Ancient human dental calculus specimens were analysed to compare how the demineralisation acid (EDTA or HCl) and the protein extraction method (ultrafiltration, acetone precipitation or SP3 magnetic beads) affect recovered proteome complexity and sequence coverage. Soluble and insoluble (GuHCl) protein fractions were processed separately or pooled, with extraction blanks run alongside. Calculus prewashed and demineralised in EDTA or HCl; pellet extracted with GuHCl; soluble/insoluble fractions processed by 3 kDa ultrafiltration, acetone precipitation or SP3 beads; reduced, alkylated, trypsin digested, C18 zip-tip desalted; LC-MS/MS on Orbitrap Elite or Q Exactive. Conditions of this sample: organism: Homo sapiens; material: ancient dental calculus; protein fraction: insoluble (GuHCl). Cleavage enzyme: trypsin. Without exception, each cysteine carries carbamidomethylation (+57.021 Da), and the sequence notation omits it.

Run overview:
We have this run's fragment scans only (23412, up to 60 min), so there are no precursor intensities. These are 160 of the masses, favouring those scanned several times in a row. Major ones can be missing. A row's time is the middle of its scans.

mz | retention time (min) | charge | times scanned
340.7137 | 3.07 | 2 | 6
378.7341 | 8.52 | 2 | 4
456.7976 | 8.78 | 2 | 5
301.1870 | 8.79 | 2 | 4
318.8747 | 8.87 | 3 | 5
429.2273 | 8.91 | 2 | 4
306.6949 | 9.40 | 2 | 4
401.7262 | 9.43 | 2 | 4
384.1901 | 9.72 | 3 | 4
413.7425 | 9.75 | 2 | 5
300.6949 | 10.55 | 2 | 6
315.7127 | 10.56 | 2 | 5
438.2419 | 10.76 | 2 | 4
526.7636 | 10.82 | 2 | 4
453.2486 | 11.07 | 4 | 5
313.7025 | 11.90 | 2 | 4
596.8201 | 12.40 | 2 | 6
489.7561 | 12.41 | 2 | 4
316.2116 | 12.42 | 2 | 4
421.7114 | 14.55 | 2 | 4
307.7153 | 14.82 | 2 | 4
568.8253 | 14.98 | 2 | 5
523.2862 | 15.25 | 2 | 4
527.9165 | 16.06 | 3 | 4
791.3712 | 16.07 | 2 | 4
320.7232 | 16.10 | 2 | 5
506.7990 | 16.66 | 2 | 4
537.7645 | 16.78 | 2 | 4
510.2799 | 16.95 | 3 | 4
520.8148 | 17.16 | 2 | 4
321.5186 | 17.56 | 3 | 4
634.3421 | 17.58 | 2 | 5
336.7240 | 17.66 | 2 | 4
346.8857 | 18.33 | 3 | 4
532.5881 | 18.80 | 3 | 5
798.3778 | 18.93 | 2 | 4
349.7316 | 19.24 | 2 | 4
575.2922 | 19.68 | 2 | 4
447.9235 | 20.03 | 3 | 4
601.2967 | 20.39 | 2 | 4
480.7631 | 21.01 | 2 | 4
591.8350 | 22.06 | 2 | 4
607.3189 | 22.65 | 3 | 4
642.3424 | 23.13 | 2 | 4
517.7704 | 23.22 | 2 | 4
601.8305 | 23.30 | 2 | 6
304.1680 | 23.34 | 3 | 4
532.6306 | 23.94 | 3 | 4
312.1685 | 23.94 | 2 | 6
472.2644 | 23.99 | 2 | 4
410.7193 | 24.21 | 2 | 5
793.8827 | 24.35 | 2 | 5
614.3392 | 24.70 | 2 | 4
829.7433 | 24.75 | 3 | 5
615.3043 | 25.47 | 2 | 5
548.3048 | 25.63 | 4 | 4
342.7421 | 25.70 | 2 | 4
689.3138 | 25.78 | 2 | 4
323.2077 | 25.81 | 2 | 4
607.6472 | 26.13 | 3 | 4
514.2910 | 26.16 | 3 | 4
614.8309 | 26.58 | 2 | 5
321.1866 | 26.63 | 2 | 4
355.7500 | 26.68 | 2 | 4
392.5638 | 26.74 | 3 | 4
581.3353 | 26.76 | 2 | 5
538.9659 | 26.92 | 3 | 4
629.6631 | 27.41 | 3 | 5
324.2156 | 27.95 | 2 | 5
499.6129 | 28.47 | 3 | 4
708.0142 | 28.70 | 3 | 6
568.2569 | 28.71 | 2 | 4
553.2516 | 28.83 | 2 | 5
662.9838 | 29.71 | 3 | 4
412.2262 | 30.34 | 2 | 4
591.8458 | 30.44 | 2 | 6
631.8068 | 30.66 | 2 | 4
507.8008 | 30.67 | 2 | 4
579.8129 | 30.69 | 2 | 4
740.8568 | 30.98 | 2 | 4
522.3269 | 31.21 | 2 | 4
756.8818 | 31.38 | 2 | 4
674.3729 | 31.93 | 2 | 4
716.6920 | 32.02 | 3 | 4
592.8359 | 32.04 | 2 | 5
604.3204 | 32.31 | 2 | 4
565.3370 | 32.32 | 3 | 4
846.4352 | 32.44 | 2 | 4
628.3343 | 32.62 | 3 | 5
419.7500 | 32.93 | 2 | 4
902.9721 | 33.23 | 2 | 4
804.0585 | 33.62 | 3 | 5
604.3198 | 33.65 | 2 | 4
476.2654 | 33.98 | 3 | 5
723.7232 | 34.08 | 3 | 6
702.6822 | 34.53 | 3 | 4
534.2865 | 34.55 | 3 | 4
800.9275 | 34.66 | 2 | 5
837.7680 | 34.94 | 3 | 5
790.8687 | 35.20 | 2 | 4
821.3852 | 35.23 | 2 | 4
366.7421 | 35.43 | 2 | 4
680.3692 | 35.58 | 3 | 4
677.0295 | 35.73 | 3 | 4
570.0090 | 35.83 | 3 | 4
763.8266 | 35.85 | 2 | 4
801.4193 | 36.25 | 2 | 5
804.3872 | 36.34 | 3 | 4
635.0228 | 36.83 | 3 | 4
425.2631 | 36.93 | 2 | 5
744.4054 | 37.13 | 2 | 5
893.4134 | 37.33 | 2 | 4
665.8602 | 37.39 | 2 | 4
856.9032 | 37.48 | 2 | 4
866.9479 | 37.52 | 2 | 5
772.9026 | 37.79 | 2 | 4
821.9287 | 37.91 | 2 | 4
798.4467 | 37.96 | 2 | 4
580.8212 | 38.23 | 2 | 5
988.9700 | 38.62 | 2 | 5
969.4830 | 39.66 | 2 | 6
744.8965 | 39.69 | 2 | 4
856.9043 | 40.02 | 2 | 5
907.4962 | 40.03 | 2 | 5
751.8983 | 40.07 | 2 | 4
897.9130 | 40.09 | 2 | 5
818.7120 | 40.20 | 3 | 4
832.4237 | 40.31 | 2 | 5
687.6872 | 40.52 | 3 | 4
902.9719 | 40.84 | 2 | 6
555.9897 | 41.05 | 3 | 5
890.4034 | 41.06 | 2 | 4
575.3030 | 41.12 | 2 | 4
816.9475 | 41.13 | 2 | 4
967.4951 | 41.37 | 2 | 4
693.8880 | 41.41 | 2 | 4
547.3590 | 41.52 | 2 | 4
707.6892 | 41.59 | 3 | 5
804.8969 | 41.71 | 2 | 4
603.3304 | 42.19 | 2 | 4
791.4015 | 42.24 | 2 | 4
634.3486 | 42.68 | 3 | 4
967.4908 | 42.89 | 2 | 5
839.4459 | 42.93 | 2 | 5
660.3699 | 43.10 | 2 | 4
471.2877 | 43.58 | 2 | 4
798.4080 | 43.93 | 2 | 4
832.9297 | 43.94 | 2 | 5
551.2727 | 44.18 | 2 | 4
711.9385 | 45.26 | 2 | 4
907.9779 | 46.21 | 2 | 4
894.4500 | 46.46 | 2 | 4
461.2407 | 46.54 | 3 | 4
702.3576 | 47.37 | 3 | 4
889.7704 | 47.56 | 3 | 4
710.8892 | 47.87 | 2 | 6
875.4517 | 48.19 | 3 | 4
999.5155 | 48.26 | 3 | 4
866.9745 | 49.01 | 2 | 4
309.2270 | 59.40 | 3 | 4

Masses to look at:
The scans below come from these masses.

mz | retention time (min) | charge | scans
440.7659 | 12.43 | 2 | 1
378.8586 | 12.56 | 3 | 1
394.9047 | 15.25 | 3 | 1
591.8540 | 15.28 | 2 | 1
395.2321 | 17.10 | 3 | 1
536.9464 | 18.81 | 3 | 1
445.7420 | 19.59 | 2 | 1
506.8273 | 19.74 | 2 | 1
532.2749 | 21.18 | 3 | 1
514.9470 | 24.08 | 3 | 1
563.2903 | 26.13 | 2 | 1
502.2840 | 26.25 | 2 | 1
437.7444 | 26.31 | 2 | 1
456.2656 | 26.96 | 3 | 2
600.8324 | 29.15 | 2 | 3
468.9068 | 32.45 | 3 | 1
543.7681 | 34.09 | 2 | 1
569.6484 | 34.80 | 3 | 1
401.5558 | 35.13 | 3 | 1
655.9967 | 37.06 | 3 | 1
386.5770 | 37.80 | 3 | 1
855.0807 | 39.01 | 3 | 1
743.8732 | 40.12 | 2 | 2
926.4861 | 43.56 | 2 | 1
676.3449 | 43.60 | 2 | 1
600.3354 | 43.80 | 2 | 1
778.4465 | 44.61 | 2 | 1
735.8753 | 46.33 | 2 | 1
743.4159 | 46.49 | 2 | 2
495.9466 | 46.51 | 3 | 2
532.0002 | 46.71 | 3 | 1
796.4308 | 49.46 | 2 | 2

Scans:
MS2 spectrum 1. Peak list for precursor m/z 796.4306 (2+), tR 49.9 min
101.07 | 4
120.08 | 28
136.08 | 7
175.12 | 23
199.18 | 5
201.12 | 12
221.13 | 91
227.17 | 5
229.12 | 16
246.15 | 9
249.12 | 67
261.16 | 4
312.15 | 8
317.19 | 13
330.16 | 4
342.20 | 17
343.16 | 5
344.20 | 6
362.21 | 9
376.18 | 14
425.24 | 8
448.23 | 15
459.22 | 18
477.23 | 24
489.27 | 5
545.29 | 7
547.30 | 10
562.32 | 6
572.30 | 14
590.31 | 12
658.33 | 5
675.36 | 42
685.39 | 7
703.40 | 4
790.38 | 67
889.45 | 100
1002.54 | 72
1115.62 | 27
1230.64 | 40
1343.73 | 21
Best candidate: unassigned

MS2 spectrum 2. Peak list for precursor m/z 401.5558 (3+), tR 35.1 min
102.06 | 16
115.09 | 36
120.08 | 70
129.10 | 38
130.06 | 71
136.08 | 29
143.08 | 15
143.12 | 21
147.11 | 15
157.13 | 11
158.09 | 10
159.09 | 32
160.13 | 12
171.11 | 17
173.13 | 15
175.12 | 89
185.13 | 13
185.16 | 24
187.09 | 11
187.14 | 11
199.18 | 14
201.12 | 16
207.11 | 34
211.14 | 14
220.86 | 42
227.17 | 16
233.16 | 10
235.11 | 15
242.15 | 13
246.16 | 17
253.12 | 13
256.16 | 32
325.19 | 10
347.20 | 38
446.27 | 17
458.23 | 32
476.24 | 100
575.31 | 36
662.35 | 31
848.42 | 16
Best candidate: AALVWSVETAR (secure, 99%)
Fragment assignments:
175.12  y1
246.16  y2
347.20  y3
476.24  y4
575.31  y5
662.35  y6
848.42  y7
143.08  b2
256.16  b3
158.09  y1-NH3
458.23  y4-H2O
115.09  a2
157.13  int AL-CO
185.13  int AL
102.06  Imm-E
159.09  Imm-W

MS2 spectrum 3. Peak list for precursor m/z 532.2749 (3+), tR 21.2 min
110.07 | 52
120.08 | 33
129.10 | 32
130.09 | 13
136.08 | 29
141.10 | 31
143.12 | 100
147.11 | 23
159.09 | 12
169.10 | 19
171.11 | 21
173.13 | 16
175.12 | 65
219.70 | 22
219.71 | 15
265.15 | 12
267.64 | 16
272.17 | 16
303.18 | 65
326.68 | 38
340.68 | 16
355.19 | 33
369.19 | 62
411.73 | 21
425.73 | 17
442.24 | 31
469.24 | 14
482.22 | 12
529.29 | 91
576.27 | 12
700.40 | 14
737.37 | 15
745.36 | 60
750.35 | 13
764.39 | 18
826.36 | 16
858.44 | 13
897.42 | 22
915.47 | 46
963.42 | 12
Best candidate: LGRDTHGLSEPAWR (secure, 99%)
Fragment assignments:
175.12  y1
529.29  y4
265.15  y4^2
745.36  y6
858.44  y7
915.47  y8
171.11  b2
442.24  b4
340.68  b6^2
737.37  b7
369.19  b7^2
425.73  b8^2
469.24  b9^2
143.12  a2
141.10  int PA-CO
169.10  int PA
110.07  Imm-H
159.09  Imm-W

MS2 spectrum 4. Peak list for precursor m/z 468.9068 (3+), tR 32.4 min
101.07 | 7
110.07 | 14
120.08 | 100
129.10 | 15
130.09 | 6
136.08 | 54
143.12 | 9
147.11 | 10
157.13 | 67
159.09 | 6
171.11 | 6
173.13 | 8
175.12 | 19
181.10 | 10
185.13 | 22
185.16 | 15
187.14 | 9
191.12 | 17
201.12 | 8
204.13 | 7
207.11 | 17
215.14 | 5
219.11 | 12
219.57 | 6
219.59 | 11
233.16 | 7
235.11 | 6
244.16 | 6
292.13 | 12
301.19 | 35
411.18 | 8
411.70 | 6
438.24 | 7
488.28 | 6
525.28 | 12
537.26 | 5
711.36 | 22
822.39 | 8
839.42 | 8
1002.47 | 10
Best candidate: ALFAYQWSHPGK (secure, 99%)
Fragment assignments:
147.11  y1
204.13  y2
301.19  y3
438.24  y4
525.28  y5
711.36  y6
839.42  y7
1002.47  y8
537.26  y9^2
185.13  b2
129.10  y1-H2O
130.09  y1-NH3
822.39  y7-NH3
411.70  y7-NH3^2
157.13  a2
191.12  int FA-CO
207.11  int AY-CO
219.11  int FA
235.11  int AY
292.13  int YQ
411.18  int WSH
101.07  Imm-Q
110.07  Imm-H
120.08  Imm-F
136.08  Imm-Y
159.09  Imm-W

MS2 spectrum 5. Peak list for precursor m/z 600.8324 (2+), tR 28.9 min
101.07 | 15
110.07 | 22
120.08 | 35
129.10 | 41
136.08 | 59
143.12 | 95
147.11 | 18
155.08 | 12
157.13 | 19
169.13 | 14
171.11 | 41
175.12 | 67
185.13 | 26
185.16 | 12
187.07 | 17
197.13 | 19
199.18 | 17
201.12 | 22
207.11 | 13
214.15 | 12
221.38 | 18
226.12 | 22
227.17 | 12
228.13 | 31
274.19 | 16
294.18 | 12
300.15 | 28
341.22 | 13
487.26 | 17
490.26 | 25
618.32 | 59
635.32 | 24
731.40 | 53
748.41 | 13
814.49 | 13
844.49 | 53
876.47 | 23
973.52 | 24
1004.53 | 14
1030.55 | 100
Best candidate: AVGELIQSQ[Deamidated]VR (probable, 95%)
Fragment assignments:
175.12  y1
274.19  y2
490.26  y4
618.32  y5
731.40  y6
844.49  y7
973.52  y8
1030.55  y9
171.11  b2
228.13  b3
143.12  a2
187.07  int GE
199.18  int LI-CO
227.17  int LI
300.15  int GEL
101.07  Imm-Q

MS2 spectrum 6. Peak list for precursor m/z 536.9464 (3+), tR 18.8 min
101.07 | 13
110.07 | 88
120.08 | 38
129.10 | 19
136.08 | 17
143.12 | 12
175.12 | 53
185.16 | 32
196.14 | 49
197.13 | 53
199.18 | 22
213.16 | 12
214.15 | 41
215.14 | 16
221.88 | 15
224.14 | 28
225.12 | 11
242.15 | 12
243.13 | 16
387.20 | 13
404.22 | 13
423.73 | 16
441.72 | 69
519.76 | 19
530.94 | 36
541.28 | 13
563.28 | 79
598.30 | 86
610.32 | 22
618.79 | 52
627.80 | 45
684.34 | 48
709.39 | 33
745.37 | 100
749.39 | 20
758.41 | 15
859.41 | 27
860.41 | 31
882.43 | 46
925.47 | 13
Best candidate: QLLESGVHFGHQTR (secure, 99%)
Fragment assignments:
175.12  y1
404.22  y3
541.28  y4
598.30  y5
745.37  y6
882.43  y7
441.72  y7^2
519.76  y9^2
563.28  y10^2
627.80  y11^2
684.34  y12^2
242.15  b2
387.20  y3-NH3
618.79  y11-H2O^2
224.14  b2-H2O
225.12  b2-NH3
610.32  b6-H2O
709.39  b7-H2O
423.73  b8-H2O^2
101.07  a1
214.15  a2
530.94  prec-H2O^3
215.14  int LE-CO
243.13  int LE
110.07  Imm-H
120.08  Imm-F

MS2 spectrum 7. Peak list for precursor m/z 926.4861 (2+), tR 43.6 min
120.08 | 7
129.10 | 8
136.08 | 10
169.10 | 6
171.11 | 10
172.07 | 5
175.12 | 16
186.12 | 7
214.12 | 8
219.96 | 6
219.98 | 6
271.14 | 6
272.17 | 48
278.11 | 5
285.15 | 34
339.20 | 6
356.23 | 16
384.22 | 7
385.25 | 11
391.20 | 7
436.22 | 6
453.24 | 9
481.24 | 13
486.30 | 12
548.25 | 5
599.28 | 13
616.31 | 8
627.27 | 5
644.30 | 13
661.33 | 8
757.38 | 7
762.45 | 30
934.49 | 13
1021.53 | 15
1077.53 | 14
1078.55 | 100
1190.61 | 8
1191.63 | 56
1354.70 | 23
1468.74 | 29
Best candidate: IGNVNYLGSGDYITIPR (secure, 99%)
Fragment assignments:
175.12  y1
272.17  y2
385.25  y3
486.30  y4
762.45  y6
934.49  y8
1021.53  y9
1078.55  y10
1191.63  y11
1354.70  y12
1468.74  y13
171.11  b2
285.15  b3
384.22  b4
661.33  b6
481.24  b5-NH3
644.30  b6-NH3
757.38  b7-NH3
356.23  a4
172.07  int GN
186.12  int NV-CO
214.12  int NV
271.14  int GNV
278.11  int NY
391.20  int NYL
136.08  Imm-Y

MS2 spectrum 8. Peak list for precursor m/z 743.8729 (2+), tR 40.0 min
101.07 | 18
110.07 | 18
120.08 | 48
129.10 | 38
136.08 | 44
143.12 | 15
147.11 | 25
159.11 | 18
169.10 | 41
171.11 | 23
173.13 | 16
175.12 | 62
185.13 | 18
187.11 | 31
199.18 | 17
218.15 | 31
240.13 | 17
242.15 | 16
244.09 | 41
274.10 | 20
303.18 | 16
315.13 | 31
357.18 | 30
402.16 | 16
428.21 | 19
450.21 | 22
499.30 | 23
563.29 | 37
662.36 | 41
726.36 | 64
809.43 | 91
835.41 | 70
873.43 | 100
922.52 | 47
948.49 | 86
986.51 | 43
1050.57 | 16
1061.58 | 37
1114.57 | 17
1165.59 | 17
Best candidate: VSADQLFYLM[Oxidation]QR (secure, 99%)
Fragment assignments:
175.12  y1
303.18  y2
450.21  y3
563.29  y4
726.36  y5
873.43  y6
986.51  y7
1114.57  y8
187.11  b2
499.30  y4-CH4SO
662.36  y5-CH4SO
809.43  y6-CH4SO
922.52  y7-CH4SO
1050.57  y8-CH4SO
1165.59  y9-CH4SO
169.10  b2-H2O
240.13  b3-H2O
159.11  a2
242.15  int QL
244.09  int DQ
274.10  int SAD
315.13  int ADQ
357.18  int DQL
402.16  int SADQ
428.21  int ADQL
101.07  Imm-Q
120.08  Imm-F
136.08  Imm-Y

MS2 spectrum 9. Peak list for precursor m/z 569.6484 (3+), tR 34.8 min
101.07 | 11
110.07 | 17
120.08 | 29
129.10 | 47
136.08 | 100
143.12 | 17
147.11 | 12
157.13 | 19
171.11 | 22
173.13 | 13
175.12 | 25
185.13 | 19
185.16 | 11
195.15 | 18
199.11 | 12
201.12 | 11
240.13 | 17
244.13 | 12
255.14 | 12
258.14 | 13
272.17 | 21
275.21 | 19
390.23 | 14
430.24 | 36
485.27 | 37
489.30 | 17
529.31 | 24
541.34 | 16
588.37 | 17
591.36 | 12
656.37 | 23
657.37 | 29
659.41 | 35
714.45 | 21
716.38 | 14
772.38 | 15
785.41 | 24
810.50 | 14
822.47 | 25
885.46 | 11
Best candidate: TPTGSLTNLYAVVDKK (secure, 99%)
Fragment assignments:
147.11  y1
275.21  y2
390.23  y3
489.30  y4
588.37  y5
659.41  y6
822.47  y7
199.11  b2
772.38  b8
885.46  b9
129.10  y1-H2O
171.11  a2
240.13  int GSL-H2O
258.14  int GSL
136.08  Imm-Y

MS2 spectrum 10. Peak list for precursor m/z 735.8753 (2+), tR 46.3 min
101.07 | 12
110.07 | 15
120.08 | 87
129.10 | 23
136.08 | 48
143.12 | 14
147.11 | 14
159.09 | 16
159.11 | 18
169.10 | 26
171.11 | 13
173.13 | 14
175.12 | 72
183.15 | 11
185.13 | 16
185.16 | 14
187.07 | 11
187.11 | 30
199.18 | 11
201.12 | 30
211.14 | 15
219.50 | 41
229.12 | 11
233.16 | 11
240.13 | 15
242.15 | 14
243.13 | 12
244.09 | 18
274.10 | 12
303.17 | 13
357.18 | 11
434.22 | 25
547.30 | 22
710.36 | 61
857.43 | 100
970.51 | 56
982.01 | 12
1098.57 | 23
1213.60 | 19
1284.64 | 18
Compared with scan 8, the neutral mass is about 16.00 Da lighter. Recurring here: scan 8's b2, y1 and y2. Shifted by that mass: that scan's y3 to 434.22, y4 to 547.30, y5 to 710.36, y6 to 857.43, y7 to 970.51.
Best candidate: VSADQLFYLMQR (secure, 99%)
Fragment assignments:
175.12  y1
303.17  y2
434.22  y3
547.30  y4
710.36  y5
857.43  y6
970.51  y7
1098.57  y8
1213.60  y9
1284.64  y10
187.11  b2
169.10  b2-H2O
240.13  b3-H2O
159.11  a2
187.07  int AD
242.15  int QL
244.09  int DQ
274.10  int SAD
357.18  int DQL
101.07  Imm-Q
120.08  Imm-F
136.08  Imm-Y

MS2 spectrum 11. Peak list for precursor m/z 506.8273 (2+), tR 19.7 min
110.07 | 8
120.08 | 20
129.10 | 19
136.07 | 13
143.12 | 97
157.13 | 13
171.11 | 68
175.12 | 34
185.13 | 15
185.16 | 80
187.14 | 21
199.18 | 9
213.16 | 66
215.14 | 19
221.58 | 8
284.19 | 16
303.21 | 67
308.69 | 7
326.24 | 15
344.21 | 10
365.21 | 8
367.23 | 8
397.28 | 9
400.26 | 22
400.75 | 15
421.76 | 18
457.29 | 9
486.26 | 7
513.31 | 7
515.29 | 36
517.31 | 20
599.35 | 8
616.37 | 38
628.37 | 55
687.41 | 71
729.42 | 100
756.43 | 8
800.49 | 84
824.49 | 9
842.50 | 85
Best candidate: VLLAVVDKR (secure, 99%)
Fragment assignments:
175.12  y1
303.21  y2
517.31  y4
616.37  y5
308.69  y5^2
687.41  y6
344.21  y6^2
800.49  y7
400.75  y7^2
457.29  y8^2
213.16  b2
326.24  b3
397.28  b4
599.35  y5-NH3
185.16  a2
143.12  int AV-CO
157.13  int LA-CO
171.11  int AV
185.13  int LA
284.19  int LAV

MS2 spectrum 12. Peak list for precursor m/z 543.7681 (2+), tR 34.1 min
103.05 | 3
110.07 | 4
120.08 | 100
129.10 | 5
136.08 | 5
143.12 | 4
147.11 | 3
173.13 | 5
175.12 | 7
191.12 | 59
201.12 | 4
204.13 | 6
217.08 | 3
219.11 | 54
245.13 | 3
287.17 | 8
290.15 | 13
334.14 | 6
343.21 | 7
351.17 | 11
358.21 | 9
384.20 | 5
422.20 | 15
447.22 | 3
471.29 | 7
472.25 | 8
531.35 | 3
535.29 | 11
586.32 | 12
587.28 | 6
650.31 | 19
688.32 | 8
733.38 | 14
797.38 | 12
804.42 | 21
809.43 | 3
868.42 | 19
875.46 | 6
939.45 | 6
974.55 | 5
Best candidate: FAAFDIAM[Oxidation]GK (secure, 99%)
Fragment assignments:
147.11  y1
204.13  y2
351.17  y3
422.20  y4
535.29  y5
650.31  y6
797.38  y7
868.42  y8
939.45  y9
219.11  b2
290.15  b3
129.10  y1-H2O
287.17  y3-CH4SO
334.14  y3-NH3
358.21  y4-CH4SO
471.29  y5-CH4SO
586.32  y6-CH4SO
733.38  y7-CH4SO
804.42  y8-CH4SO
875.46  y9-CH4SO
191.12  a2
447.22  int AFDI
120.08  Imm-F

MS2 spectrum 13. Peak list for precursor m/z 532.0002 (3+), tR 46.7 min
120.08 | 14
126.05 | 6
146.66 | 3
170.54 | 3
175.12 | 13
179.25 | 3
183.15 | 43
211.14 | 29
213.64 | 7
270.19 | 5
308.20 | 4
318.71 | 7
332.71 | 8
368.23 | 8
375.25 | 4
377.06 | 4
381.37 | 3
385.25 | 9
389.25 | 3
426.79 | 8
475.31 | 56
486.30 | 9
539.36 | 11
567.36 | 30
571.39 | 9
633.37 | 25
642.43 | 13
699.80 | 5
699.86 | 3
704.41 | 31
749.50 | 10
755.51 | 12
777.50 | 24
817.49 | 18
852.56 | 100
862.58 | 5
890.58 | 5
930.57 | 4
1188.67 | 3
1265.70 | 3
Best candidate: LRSPLPLLAFTPLR (secure, 99%)
Fragment assignments:
175.12  y1
385.25  y3
486.30  y4
633.37  y5
704.41  y6
817.49  y7
930.57  y8
567.36  b5
332.71  b6^2
777.50  b7
389.25  b7^2
890.58  b8
368.23  y3-NH3
539.36  a5
749.50  a7
862.58  a8
308.20  int PLP
120.08  Imm-F

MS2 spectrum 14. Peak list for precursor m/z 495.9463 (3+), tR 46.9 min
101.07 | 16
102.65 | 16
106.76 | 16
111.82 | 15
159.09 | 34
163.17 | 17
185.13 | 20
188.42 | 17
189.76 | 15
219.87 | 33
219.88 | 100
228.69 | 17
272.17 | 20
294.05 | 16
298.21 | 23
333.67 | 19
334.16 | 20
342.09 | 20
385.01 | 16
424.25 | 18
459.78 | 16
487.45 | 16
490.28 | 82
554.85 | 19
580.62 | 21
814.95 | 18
Best candidate: LALIDGQWVAFPR (probable, 90%)
Fragment assignments:
272.17  y2
490.28  y4
185.13  b2
298.21  b3
101.07  Imm-Q
159.09  Imm-W

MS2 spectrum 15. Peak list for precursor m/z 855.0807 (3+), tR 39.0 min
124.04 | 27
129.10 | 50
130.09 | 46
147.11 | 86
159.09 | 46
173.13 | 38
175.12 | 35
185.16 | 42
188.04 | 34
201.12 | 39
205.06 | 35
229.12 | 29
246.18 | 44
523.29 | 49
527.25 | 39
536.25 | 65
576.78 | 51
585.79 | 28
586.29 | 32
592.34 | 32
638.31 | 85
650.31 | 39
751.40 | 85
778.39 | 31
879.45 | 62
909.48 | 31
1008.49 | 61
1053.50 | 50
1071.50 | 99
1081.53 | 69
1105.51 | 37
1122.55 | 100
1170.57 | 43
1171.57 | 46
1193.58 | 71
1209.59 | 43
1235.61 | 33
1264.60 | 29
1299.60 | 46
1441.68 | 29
Best candidate: GM[Oxidation]WGPRPTATVEAANEQLDNYVK (secure, 99%)
Fragment assignments:
147.11  y1
246.18  y2
523.29  y4
638.31  y5
751.40  y6
879.45  y7
1008.49  y8
1122.55  y9
1193.58  y10
1264.60  y11
205.06  b2
1071.50  b10
536.25  b10^2
1170.57  b11
585.79  b11^2
1299.60  b12
650.31  b12^2
1441.68  b14
129.10  y1-H2O
130.09  y1-NH3
1105.51  y9-NH3
1171.57  y21-NH3^2
1053.50  b10-H2O
527.25  b10-H2O^2
576.78  b11-H2O^2
1235.61  b12-CH4SO
173.13  int TV-CO
201.12  int TV
229.12  int VE
159.09  Imm-W
586.29  b11^2 isotope
Probably mixed in: LVNATGAGDSMVAGFVAK, 2+, precursor 854.44. Ions: y6 592.34, y9 909.48, y11 1081.53, y13 1209.59

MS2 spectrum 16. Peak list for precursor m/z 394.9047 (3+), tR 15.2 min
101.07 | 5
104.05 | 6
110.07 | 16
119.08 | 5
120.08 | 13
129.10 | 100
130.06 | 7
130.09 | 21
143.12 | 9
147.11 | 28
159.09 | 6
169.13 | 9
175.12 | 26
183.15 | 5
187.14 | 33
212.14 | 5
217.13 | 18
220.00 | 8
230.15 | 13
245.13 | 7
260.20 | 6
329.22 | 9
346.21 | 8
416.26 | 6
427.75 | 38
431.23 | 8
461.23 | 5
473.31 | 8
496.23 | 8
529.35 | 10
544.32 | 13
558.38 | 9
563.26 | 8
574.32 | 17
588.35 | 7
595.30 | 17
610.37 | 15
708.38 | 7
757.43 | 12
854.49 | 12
Best candidate: TKVPFHNVIK (secure, 99%)
Fragment assignments:
147.11  y1
260.20  y2
473.31  y4
610.37  y5
757.43  y6
854.49  y7
427.75  y7^2
230.15  b2
329.22  b3
129.10  y1-H2O
130.09  y1-NH3
212.14  b2-H2O
496.23  int PFHN
595.30  int PFHNV
708.38  int PFHNVI
110.07  Imm-H
120.08  Imm-F

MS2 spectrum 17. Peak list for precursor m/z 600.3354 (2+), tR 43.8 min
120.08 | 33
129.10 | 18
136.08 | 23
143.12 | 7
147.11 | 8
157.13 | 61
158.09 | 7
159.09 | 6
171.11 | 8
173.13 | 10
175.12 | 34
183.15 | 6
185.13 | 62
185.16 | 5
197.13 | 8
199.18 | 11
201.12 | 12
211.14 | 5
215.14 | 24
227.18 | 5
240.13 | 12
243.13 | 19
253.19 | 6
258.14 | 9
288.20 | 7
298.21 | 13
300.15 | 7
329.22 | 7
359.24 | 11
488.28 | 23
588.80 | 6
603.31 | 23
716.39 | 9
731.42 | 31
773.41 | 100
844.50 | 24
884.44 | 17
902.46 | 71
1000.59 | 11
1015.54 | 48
Best candidate: ALLEGIDEALR (secure, 99%)
Fragment assignments:
175.12  y1
288.20  y2
359.24  y3
488.28  y4
603.31  y5
716.39  y6
773.41  y7
902.46  y8
1015.54  y9
185.13  b2
298.21  b3
158.09  y1-NH3
884.44  y8-H2O
157.13  a2
143.12  int GI-CO
171.11  int GI
199.18  int LL-CO
215.14  int LE-CO
227.18  int LL
243.13  int LE
300.15  int LEG

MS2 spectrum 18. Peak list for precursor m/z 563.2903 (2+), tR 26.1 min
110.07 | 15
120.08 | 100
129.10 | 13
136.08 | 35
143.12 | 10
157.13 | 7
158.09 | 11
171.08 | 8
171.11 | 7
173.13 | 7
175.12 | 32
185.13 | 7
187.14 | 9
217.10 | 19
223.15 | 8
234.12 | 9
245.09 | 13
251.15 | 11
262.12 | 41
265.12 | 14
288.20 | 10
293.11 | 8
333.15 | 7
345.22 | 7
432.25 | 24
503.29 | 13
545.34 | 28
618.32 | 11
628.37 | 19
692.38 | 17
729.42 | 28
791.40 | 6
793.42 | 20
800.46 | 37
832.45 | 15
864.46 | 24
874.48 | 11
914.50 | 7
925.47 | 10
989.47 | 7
Best candidate: FNATM[Oxidation]LSAVR (secure, 99%)
Fragment assignments:
175.12  y1
345.22  y3
432.25  y4
545.34  y5
793.42  y7
864.46  y8
262.12  b2
333.15  b3
158.09  y1-NH3
628.37  y6-CH4SO
729.42  y7-CH4SO
800.46  y8-CH4SO
914.50  y9-CH4SO
245.09  b2-NH3
234.12  a2
143.12  int AV-CO
171.11  int AV
120.08  Imm-F

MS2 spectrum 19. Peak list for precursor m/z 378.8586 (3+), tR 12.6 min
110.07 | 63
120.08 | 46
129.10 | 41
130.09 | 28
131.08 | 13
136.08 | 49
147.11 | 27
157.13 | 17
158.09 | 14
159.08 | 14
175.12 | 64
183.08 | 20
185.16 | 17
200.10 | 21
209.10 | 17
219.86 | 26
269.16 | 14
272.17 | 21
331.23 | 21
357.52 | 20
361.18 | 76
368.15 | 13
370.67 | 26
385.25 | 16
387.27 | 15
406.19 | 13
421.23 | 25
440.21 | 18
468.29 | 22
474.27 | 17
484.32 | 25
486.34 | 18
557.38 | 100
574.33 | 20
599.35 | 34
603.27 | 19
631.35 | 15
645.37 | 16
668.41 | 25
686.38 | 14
Best candidate: M[Oxidation]GAEVYHALK (probable, 90%)
Fragment assignments:
147.11  y1
331.23  y3
468.29  y4
631.35  y5
129.10  y1-H2O
130.09  y1-NH3
421.23  y7-H2O^2
603.27  b6-CH4SO
357.52  prec-CH4SO^3
110.07  Imm-H
136.08  Imm-Y

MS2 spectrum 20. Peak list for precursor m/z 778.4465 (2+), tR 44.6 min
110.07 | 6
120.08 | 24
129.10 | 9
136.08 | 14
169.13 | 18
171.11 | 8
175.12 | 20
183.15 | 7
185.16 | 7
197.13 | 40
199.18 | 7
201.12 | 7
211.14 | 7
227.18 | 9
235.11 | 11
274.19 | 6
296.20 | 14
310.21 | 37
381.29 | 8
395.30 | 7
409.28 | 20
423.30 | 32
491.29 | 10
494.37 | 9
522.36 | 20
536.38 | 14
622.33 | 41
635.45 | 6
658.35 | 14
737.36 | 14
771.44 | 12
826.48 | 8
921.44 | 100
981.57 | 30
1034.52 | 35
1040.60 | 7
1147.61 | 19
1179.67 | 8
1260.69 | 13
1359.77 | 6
Best candidate: VPVLILPSDQFATR (secure, 99%)
Fragment assignments:
175.12  y1
622.33  y5
737.36  y6
921.44  y8
1034.52  y9
1147.61  y10
1260.69  y11
1359.77  y12
197.13  b2
296.20  b3
409.28  b4
522.36  b5
635.45  b6
169.13  a2
381.29  a4
494.37  a5
183.15  int LP-CO
199.18  int LI-CO
211.14  int LP
227.18  int LI
310.21  int PVL
423.30  int PVLI
536.38  int PVLIL
120.08  Imm-F

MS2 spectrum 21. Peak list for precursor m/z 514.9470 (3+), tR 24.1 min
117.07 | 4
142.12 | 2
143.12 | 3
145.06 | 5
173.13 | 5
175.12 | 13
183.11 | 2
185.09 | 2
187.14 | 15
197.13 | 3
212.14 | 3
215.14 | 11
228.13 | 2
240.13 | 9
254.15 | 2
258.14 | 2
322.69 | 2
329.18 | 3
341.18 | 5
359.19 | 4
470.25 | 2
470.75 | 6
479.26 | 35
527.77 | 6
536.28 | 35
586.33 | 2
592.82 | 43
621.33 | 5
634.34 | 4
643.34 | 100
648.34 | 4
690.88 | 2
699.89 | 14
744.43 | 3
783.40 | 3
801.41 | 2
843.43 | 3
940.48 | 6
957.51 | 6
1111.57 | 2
Best candidate: no peptide assigned

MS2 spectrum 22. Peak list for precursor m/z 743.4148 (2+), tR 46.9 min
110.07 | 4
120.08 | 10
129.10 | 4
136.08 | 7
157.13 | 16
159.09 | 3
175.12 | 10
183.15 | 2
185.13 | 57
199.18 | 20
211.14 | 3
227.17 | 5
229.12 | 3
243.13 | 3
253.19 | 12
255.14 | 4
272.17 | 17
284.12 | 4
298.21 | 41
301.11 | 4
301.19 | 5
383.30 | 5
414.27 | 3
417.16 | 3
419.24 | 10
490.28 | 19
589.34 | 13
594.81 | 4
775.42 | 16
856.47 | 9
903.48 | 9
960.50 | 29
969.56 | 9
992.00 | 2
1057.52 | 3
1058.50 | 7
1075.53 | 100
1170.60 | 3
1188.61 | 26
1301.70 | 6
The same neutral mass as scan 14, in a different charge state and at about the same time. Shared peaks include that scan's b2, b3, y2 and y4.
Best candidate: LALIDGQWVAFPR (secure, 99%)
Fragment assignments:
175.12  y1
272.17  y2
419.24  y3
490.28  y4
589.34  y5
775.42  y6
903.48  y7
960.50  y8
1075.53  y9
1188.61  y10
594.81  y10^2
1301.70  y11
185.13  b2
298.21  b3
255.14  y2-NH3
1057.52  y9-H2O
1058.50  y9-NH3
1170.60  y10-H2O
157.13  a2
199.18  int LI-CO
227.17  int LI
229.12  int ID
301.11  int DGQ
120.08  Imm-F
159.09  Imm-W

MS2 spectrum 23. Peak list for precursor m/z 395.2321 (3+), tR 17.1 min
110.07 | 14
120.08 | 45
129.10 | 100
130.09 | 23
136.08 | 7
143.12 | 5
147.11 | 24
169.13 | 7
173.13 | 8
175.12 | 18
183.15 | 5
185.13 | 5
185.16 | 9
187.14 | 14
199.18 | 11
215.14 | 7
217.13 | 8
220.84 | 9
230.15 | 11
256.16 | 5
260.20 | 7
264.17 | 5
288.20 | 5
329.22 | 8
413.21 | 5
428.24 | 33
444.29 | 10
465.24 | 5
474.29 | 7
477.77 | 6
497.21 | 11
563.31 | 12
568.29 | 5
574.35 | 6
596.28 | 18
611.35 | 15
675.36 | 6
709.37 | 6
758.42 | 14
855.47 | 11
Compared with scan 16, the neutral mass is about 0.98 Da heavier. Recurring here: that scan's b2, b3, y1 and y2. Shifted by that mass, divided by the ion's charge: scan 16's y4 to 474.29, y5 to 611.35, y6 to 758.42, y7 to 855.47, y7^2 to 428.24.
Best candidate: TKVPFHN[Deamidated]VIK (secure, 99%)
Fragment assignments:
147.11  y1
260.20  y2
474.29  y4
611.35  y5
758.42  y6
855.47  y7
428.24  y7^2
477.77  y8^2
230.15  b2
329.22  b3
413.21  b7^2
129.10  y1-H2O
130.09  y1-NH3
465.24  int HN[Deamidated]VI
497.21  int PFHN[Deamidated]
596.28  int PFHN[Deamidated]V
709.37  int PFHN[Deamidated]VI
110.07  Imm-H
120.08  Imm-F

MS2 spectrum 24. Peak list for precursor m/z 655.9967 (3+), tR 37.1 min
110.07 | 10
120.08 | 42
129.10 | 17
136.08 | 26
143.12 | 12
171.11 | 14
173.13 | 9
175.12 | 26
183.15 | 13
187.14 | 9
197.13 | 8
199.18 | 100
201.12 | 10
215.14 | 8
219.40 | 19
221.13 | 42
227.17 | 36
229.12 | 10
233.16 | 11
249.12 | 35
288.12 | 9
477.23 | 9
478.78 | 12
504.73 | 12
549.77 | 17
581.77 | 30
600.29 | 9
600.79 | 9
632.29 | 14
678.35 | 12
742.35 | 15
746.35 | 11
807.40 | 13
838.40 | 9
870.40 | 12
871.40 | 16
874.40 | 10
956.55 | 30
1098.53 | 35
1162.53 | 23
Best candidate: IITFIDTPGHETFTAM[Oxidation]R (secure, 99%)
Fragment assignments:
175.12  y1
742.35  y6
871.40  y7
504.73  y8^2
1162.53  y10
581.77  y10^2
632.29  y11^2
746.35  y13^2
870.40  y15^2
227.17  b2
678.35  y6-CH4SO
807.40  y7-CH4SO
1098.53  y10-CH4SO
549.77  y10-CH4SO^2
600.29  y11-CH4SO^2
838.40  y15-CH4SO^2
199.18  a2
187.14  int IT-CO
197.13  int IT-H2O
201.12  int ID-CO
215.14  int IT
221.13  int TF-CO
229.12  int ID
249.12  int TF
477.23  int TFID
110.07  Imm-H
120.08  Imm-F
600.79  y11-CH4SO^2 isotope

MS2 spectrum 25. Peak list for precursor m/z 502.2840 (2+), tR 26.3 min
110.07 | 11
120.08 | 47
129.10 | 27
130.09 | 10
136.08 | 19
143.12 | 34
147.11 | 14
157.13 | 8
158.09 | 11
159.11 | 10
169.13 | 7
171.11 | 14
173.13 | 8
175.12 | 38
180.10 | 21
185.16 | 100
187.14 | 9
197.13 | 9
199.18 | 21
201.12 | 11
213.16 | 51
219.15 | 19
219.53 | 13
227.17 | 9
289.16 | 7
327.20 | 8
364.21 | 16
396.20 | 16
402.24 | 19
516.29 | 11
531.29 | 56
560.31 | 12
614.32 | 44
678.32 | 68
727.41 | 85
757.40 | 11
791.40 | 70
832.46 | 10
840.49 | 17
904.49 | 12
Best candidate: VLLM[Oxidation]ELNR (secure, 99%)
Fragment assignments:
175.12  y1
289.16  y2
402.24  y3
531.29  y4
678.32  y5
791.40  y6
396.20  y6^2
904.49  y7
213.16  b2
158.09  y1-NH3
614.32  y5-CH4SO
727.41  y6-CH4SO
364.21  y6-CH4SO^2
840.49  y7-CH4SO
185.16  a2
199.18  int LL-CO
227.17  int LL

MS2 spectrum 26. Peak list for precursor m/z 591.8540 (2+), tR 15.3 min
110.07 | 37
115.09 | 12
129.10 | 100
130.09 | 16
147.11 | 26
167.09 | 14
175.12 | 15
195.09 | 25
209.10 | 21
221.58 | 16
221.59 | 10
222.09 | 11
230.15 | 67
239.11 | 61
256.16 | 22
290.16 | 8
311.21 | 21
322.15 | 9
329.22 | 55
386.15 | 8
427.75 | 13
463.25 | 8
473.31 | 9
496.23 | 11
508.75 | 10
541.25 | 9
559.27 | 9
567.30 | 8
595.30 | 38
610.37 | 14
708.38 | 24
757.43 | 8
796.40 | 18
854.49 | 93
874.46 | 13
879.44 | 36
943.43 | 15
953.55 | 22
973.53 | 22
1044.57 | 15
Same neutral mass as scan 16, in a different charge state and at about the same time. Recurring here: that scan's b2, b3, y1, y4, y5, y6, y7 and y7^2.
Best candidate: TKVPFHNVIK (secure, 99%)
Fragment assignments:
147.11  y1
473.31  y4
610.37  y5
757.43  y6
854.49  y7
427.75  y7^2
953.55  y8
230.15  b2
329.22  b3
129.10  y1-H2O
130.09  y1-NH3
311.21  b3-H2O
496.23  int PFHN
595.30  int PFHNV
708.38  int PFHNVI
110.07  Imm-H

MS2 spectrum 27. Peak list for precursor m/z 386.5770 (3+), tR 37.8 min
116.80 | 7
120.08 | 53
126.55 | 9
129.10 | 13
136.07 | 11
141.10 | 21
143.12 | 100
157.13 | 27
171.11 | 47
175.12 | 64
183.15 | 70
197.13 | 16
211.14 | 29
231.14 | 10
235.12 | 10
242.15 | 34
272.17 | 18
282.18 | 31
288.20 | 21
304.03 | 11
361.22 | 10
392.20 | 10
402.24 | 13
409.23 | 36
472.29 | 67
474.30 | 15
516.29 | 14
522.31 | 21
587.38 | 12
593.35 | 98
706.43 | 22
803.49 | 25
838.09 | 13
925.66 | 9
Best candidate: GLALPIALPHR (secure, 99%)
Fragment assignments:
175.12  y1
409.23  y3
522.31  y4
593.35  y5
706.43  y6
803.49  y7
402.24  y7^2
171.11  b2
242.15  b3
392.20  y3-NH3
143.12  a2
183.15  int LP-CO
211.14  int LP
235.12  int PH
282.18  int ALP

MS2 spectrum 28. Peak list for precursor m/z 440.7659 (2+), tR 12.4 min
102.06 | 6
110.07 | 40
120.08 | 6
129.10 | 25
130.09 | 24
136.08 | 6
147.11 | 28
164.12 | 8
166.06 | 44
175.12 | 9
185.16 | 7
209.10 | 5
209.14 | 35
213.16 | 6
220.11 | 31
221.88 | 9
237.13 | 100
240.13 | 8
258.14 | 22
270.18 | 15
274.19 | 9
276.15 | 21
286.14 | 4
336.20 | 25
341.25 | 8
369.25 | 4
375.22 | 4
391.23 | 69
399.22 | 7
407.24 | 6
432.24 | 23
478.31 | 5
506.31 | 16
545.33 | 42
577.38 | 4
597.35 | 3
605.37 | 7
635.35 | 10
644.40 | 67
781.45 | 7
Best candidate: VHVLGVEK (secure, 99%)
Fragment assignments:
147.11  y1
276.15  y2
375.22  y3
432.24  y4
545.33  y5
644.40  y6
781.45  y7
391.23  y7^2
237.13  b2
336.20  b3
506.31  b5
605.37  b6
129.10  y1-H2O
130.09  y1-NH3
258.14  y2-H2O
209.14  a2
478.31  a5
577.38  a6
185.16  int VL-CO
213.16  int VL
270.18  int VLG
286.14  int GVE
369.25  int VLGV
399.22  int LGVE
407.24  int HVLG
102.06  Imm-E
110.07  Imm-H

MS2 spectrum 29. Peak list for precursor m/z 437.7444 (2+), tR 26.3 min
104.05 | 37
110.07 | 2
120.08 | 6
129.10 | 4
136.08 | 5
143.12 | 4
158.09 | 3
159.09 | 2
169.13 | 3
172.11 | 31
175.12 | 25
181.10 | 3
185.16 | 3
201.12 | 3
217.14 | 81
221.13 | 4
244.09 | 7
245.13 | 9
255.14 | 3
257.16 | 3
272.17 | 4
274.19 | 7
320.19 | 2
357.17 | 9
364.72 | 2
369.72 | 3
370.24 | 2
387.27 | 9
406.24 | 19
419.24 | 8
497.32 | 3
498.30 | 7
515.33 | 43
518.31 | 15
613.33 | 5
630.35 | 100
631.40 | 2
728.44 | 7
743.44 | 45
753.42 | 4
Best candidate: MLN[Deamidated]QLVR (secure, 99%)
Fragment assignments:
175.12  y1
274.19  y2
387.27  y3
515.33  y4
630.35  y5
743.44  y6
245.13  b2
158.09  y1-NH3
257.16  y2-NH3
370.24  y3-NH3
497.32  y4-H2O
498.30  y4-NH3
613.33  y5-NH3
217.14  a2
244.09  int N[Deamidated]Q
357.17  int LN[Deamidated]Q
104.05  Imm-M

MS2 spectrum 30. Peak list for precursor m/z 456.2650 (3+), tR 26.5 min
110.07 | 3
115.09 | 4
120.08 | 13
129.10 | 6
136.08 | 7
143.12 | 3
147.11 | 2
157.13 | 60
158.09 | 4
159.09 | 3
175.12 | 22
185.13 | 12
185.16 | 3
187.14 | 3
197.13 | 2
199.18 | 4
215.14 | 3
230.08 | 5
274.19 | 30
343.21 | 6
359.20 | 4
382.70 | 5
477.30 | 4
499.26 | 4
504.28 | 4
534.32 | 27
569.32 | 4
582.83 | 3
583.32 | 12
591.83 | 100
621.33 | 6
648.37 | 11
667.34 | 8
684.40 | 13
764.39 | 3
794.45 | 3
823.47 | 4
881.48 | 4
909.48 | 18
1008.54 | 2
Best candidate: ALDNIRPALEVR (secure, 99%)
Fragment assignments:
175.12  y1
274.19  y2
684.40  y6
477.30  y8^2
534.32  y9^2
591.83  y10^2
648.37  y11^2
185.13  b2
158.09  y1-NH3
823.47  y7-NH3
582.83  y10-H2O^2
583.32  y10-NH3^2
157.13  a2
230.08  int DN
499.26  int DNIR

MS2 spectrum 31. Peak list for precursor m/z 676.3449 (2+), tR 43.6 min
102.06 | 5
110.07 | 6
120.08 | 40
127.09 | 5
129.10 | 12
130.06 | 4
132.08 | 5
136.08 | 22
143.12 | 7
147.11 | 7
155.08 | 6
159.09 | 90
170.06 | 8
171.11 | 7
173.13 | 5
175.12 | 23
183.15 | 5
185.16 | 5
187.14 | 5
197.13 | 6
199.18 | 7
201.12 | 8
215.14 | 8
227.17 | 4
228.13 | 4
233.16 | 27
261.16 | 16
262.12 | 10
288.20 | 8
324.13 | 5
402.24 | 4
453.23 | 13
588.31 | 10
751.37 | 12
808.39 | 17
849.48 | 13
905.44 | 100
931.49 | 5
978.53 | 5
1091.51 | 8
Best candidate: FLWPGYGENLR (secure, 99%)
Fragment assignments:
175.12  y1
288.20  y2
402.24  y3
588.31  y5
751.37  y6
808.39  y7
905.44  y8
453.23  y8^2
1091.51  y9
261.16  b2
233.16  a2
127.09  int PG-CO
155.08  int PG
228.13  int NL
102.06  Imm-E
120.08  Imm-F
136.08  Imm-Y
159.09  Imm-W

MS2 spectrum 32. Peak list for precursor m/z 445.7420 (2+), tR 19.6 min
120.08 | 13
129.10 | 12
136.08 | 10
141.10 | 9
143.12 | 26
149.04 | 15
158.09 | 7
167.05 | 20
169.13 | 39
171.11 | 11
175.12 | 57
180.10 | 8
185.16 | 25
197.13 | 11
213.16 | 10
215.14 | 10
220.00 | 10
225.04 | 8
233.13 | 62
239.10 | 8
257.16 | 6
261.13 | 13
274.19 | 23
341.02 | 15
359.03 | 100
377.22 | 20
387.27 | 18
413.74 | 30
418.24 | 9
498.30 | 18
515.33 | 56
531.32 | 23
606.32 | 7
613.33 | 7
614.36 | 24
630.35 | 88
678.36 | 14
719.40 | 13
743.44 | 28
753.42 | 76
Compared with scan 29, the neutral mass is about 16.00 Da heavier. Recurring here: scan 29's y1, y2, y3, y4, y5 and y6. Shifted by that mass: scan 29's b2 to 261.13.
Best candidate: M[Oxidation]LN[Deamidated]QLVR (secure, 98%)
Fragment assignments:
175.12  y1
274.19  y2
387.27  y3
515.33  y4
630.35  y5
743.44  y6
261.13  b2
158.09  y1-NH3
257.16  y2-NH3
498.30  y4-NH3
613.33  y5-NH3
197.13  b2-CH4SO
233.13  a2
413.74  prec-CH4SO^2

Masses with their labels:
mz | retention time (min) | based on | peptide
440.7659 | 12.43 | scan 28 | VHVLGVEK
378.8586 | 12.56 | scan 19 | M[Oxidation]GAEVYHALK
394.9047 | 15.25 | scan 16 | TKVPFHNVIK
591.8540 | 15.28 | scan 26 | TKVPFHNVIK
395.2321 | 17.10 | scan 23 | TKVPFHN[Deamidated]VIK
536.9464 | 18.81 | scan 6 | QLLESGVHFGHQTR
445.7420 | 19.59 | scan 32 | M[Oxidation]LN[Deamidated]QLVR
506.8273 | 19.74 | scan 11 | VLLAVVDKR
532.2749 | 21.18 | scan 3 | LGRDTHGLSEPAWR
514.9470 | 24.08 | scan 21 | no label
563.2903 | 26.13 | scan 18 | FNATM[Oxidation]LSAVR
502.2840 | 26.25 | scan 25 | VLLM[Oxidation]ELNR
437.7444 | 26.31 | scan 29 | MLN[Deamidated]QLVR
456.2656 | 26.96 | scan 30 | ALDNIRPALEVR
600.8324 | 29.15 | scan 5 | AVGELIQSQ[Deamidated]VR
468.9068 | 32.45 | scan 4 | ALFAYQWSHPGK
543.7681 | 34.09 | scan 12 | FAAFDIAM[Oxidation]GK
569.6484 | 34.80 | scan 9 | TPTGSLTNLYAVVDKK
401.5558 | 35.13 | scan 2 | AALVWSVETAR
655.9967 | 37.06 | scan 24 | IITFIDTPGHETFTAM[Oxidation]R
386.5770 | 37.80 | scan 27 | GLALPIALPHR
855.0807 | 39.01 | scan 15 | GM[Oxidation]WGPRPTATVEAANEQLDNYVK
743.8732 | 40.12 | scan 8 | VSADQLFYLM[Oxidation]QR
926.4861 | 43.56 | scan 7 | IGNVNYLGSGDYITIPR
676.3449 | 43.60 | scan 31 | FLWPGYGENLR
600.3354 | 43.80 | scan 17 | ALLEGIDEALR
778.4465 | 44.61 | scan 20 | VPVLILPSDQFATR
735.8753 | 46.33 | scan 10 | VSADQLFYLMQR
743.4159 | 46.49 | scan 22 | LALIDGQWVAFPR
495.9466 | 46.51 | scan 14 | LALIDGQWVAFPR
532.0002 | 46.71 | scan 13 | LRSPLPLLAFTPLR
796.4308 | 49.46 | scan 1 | no label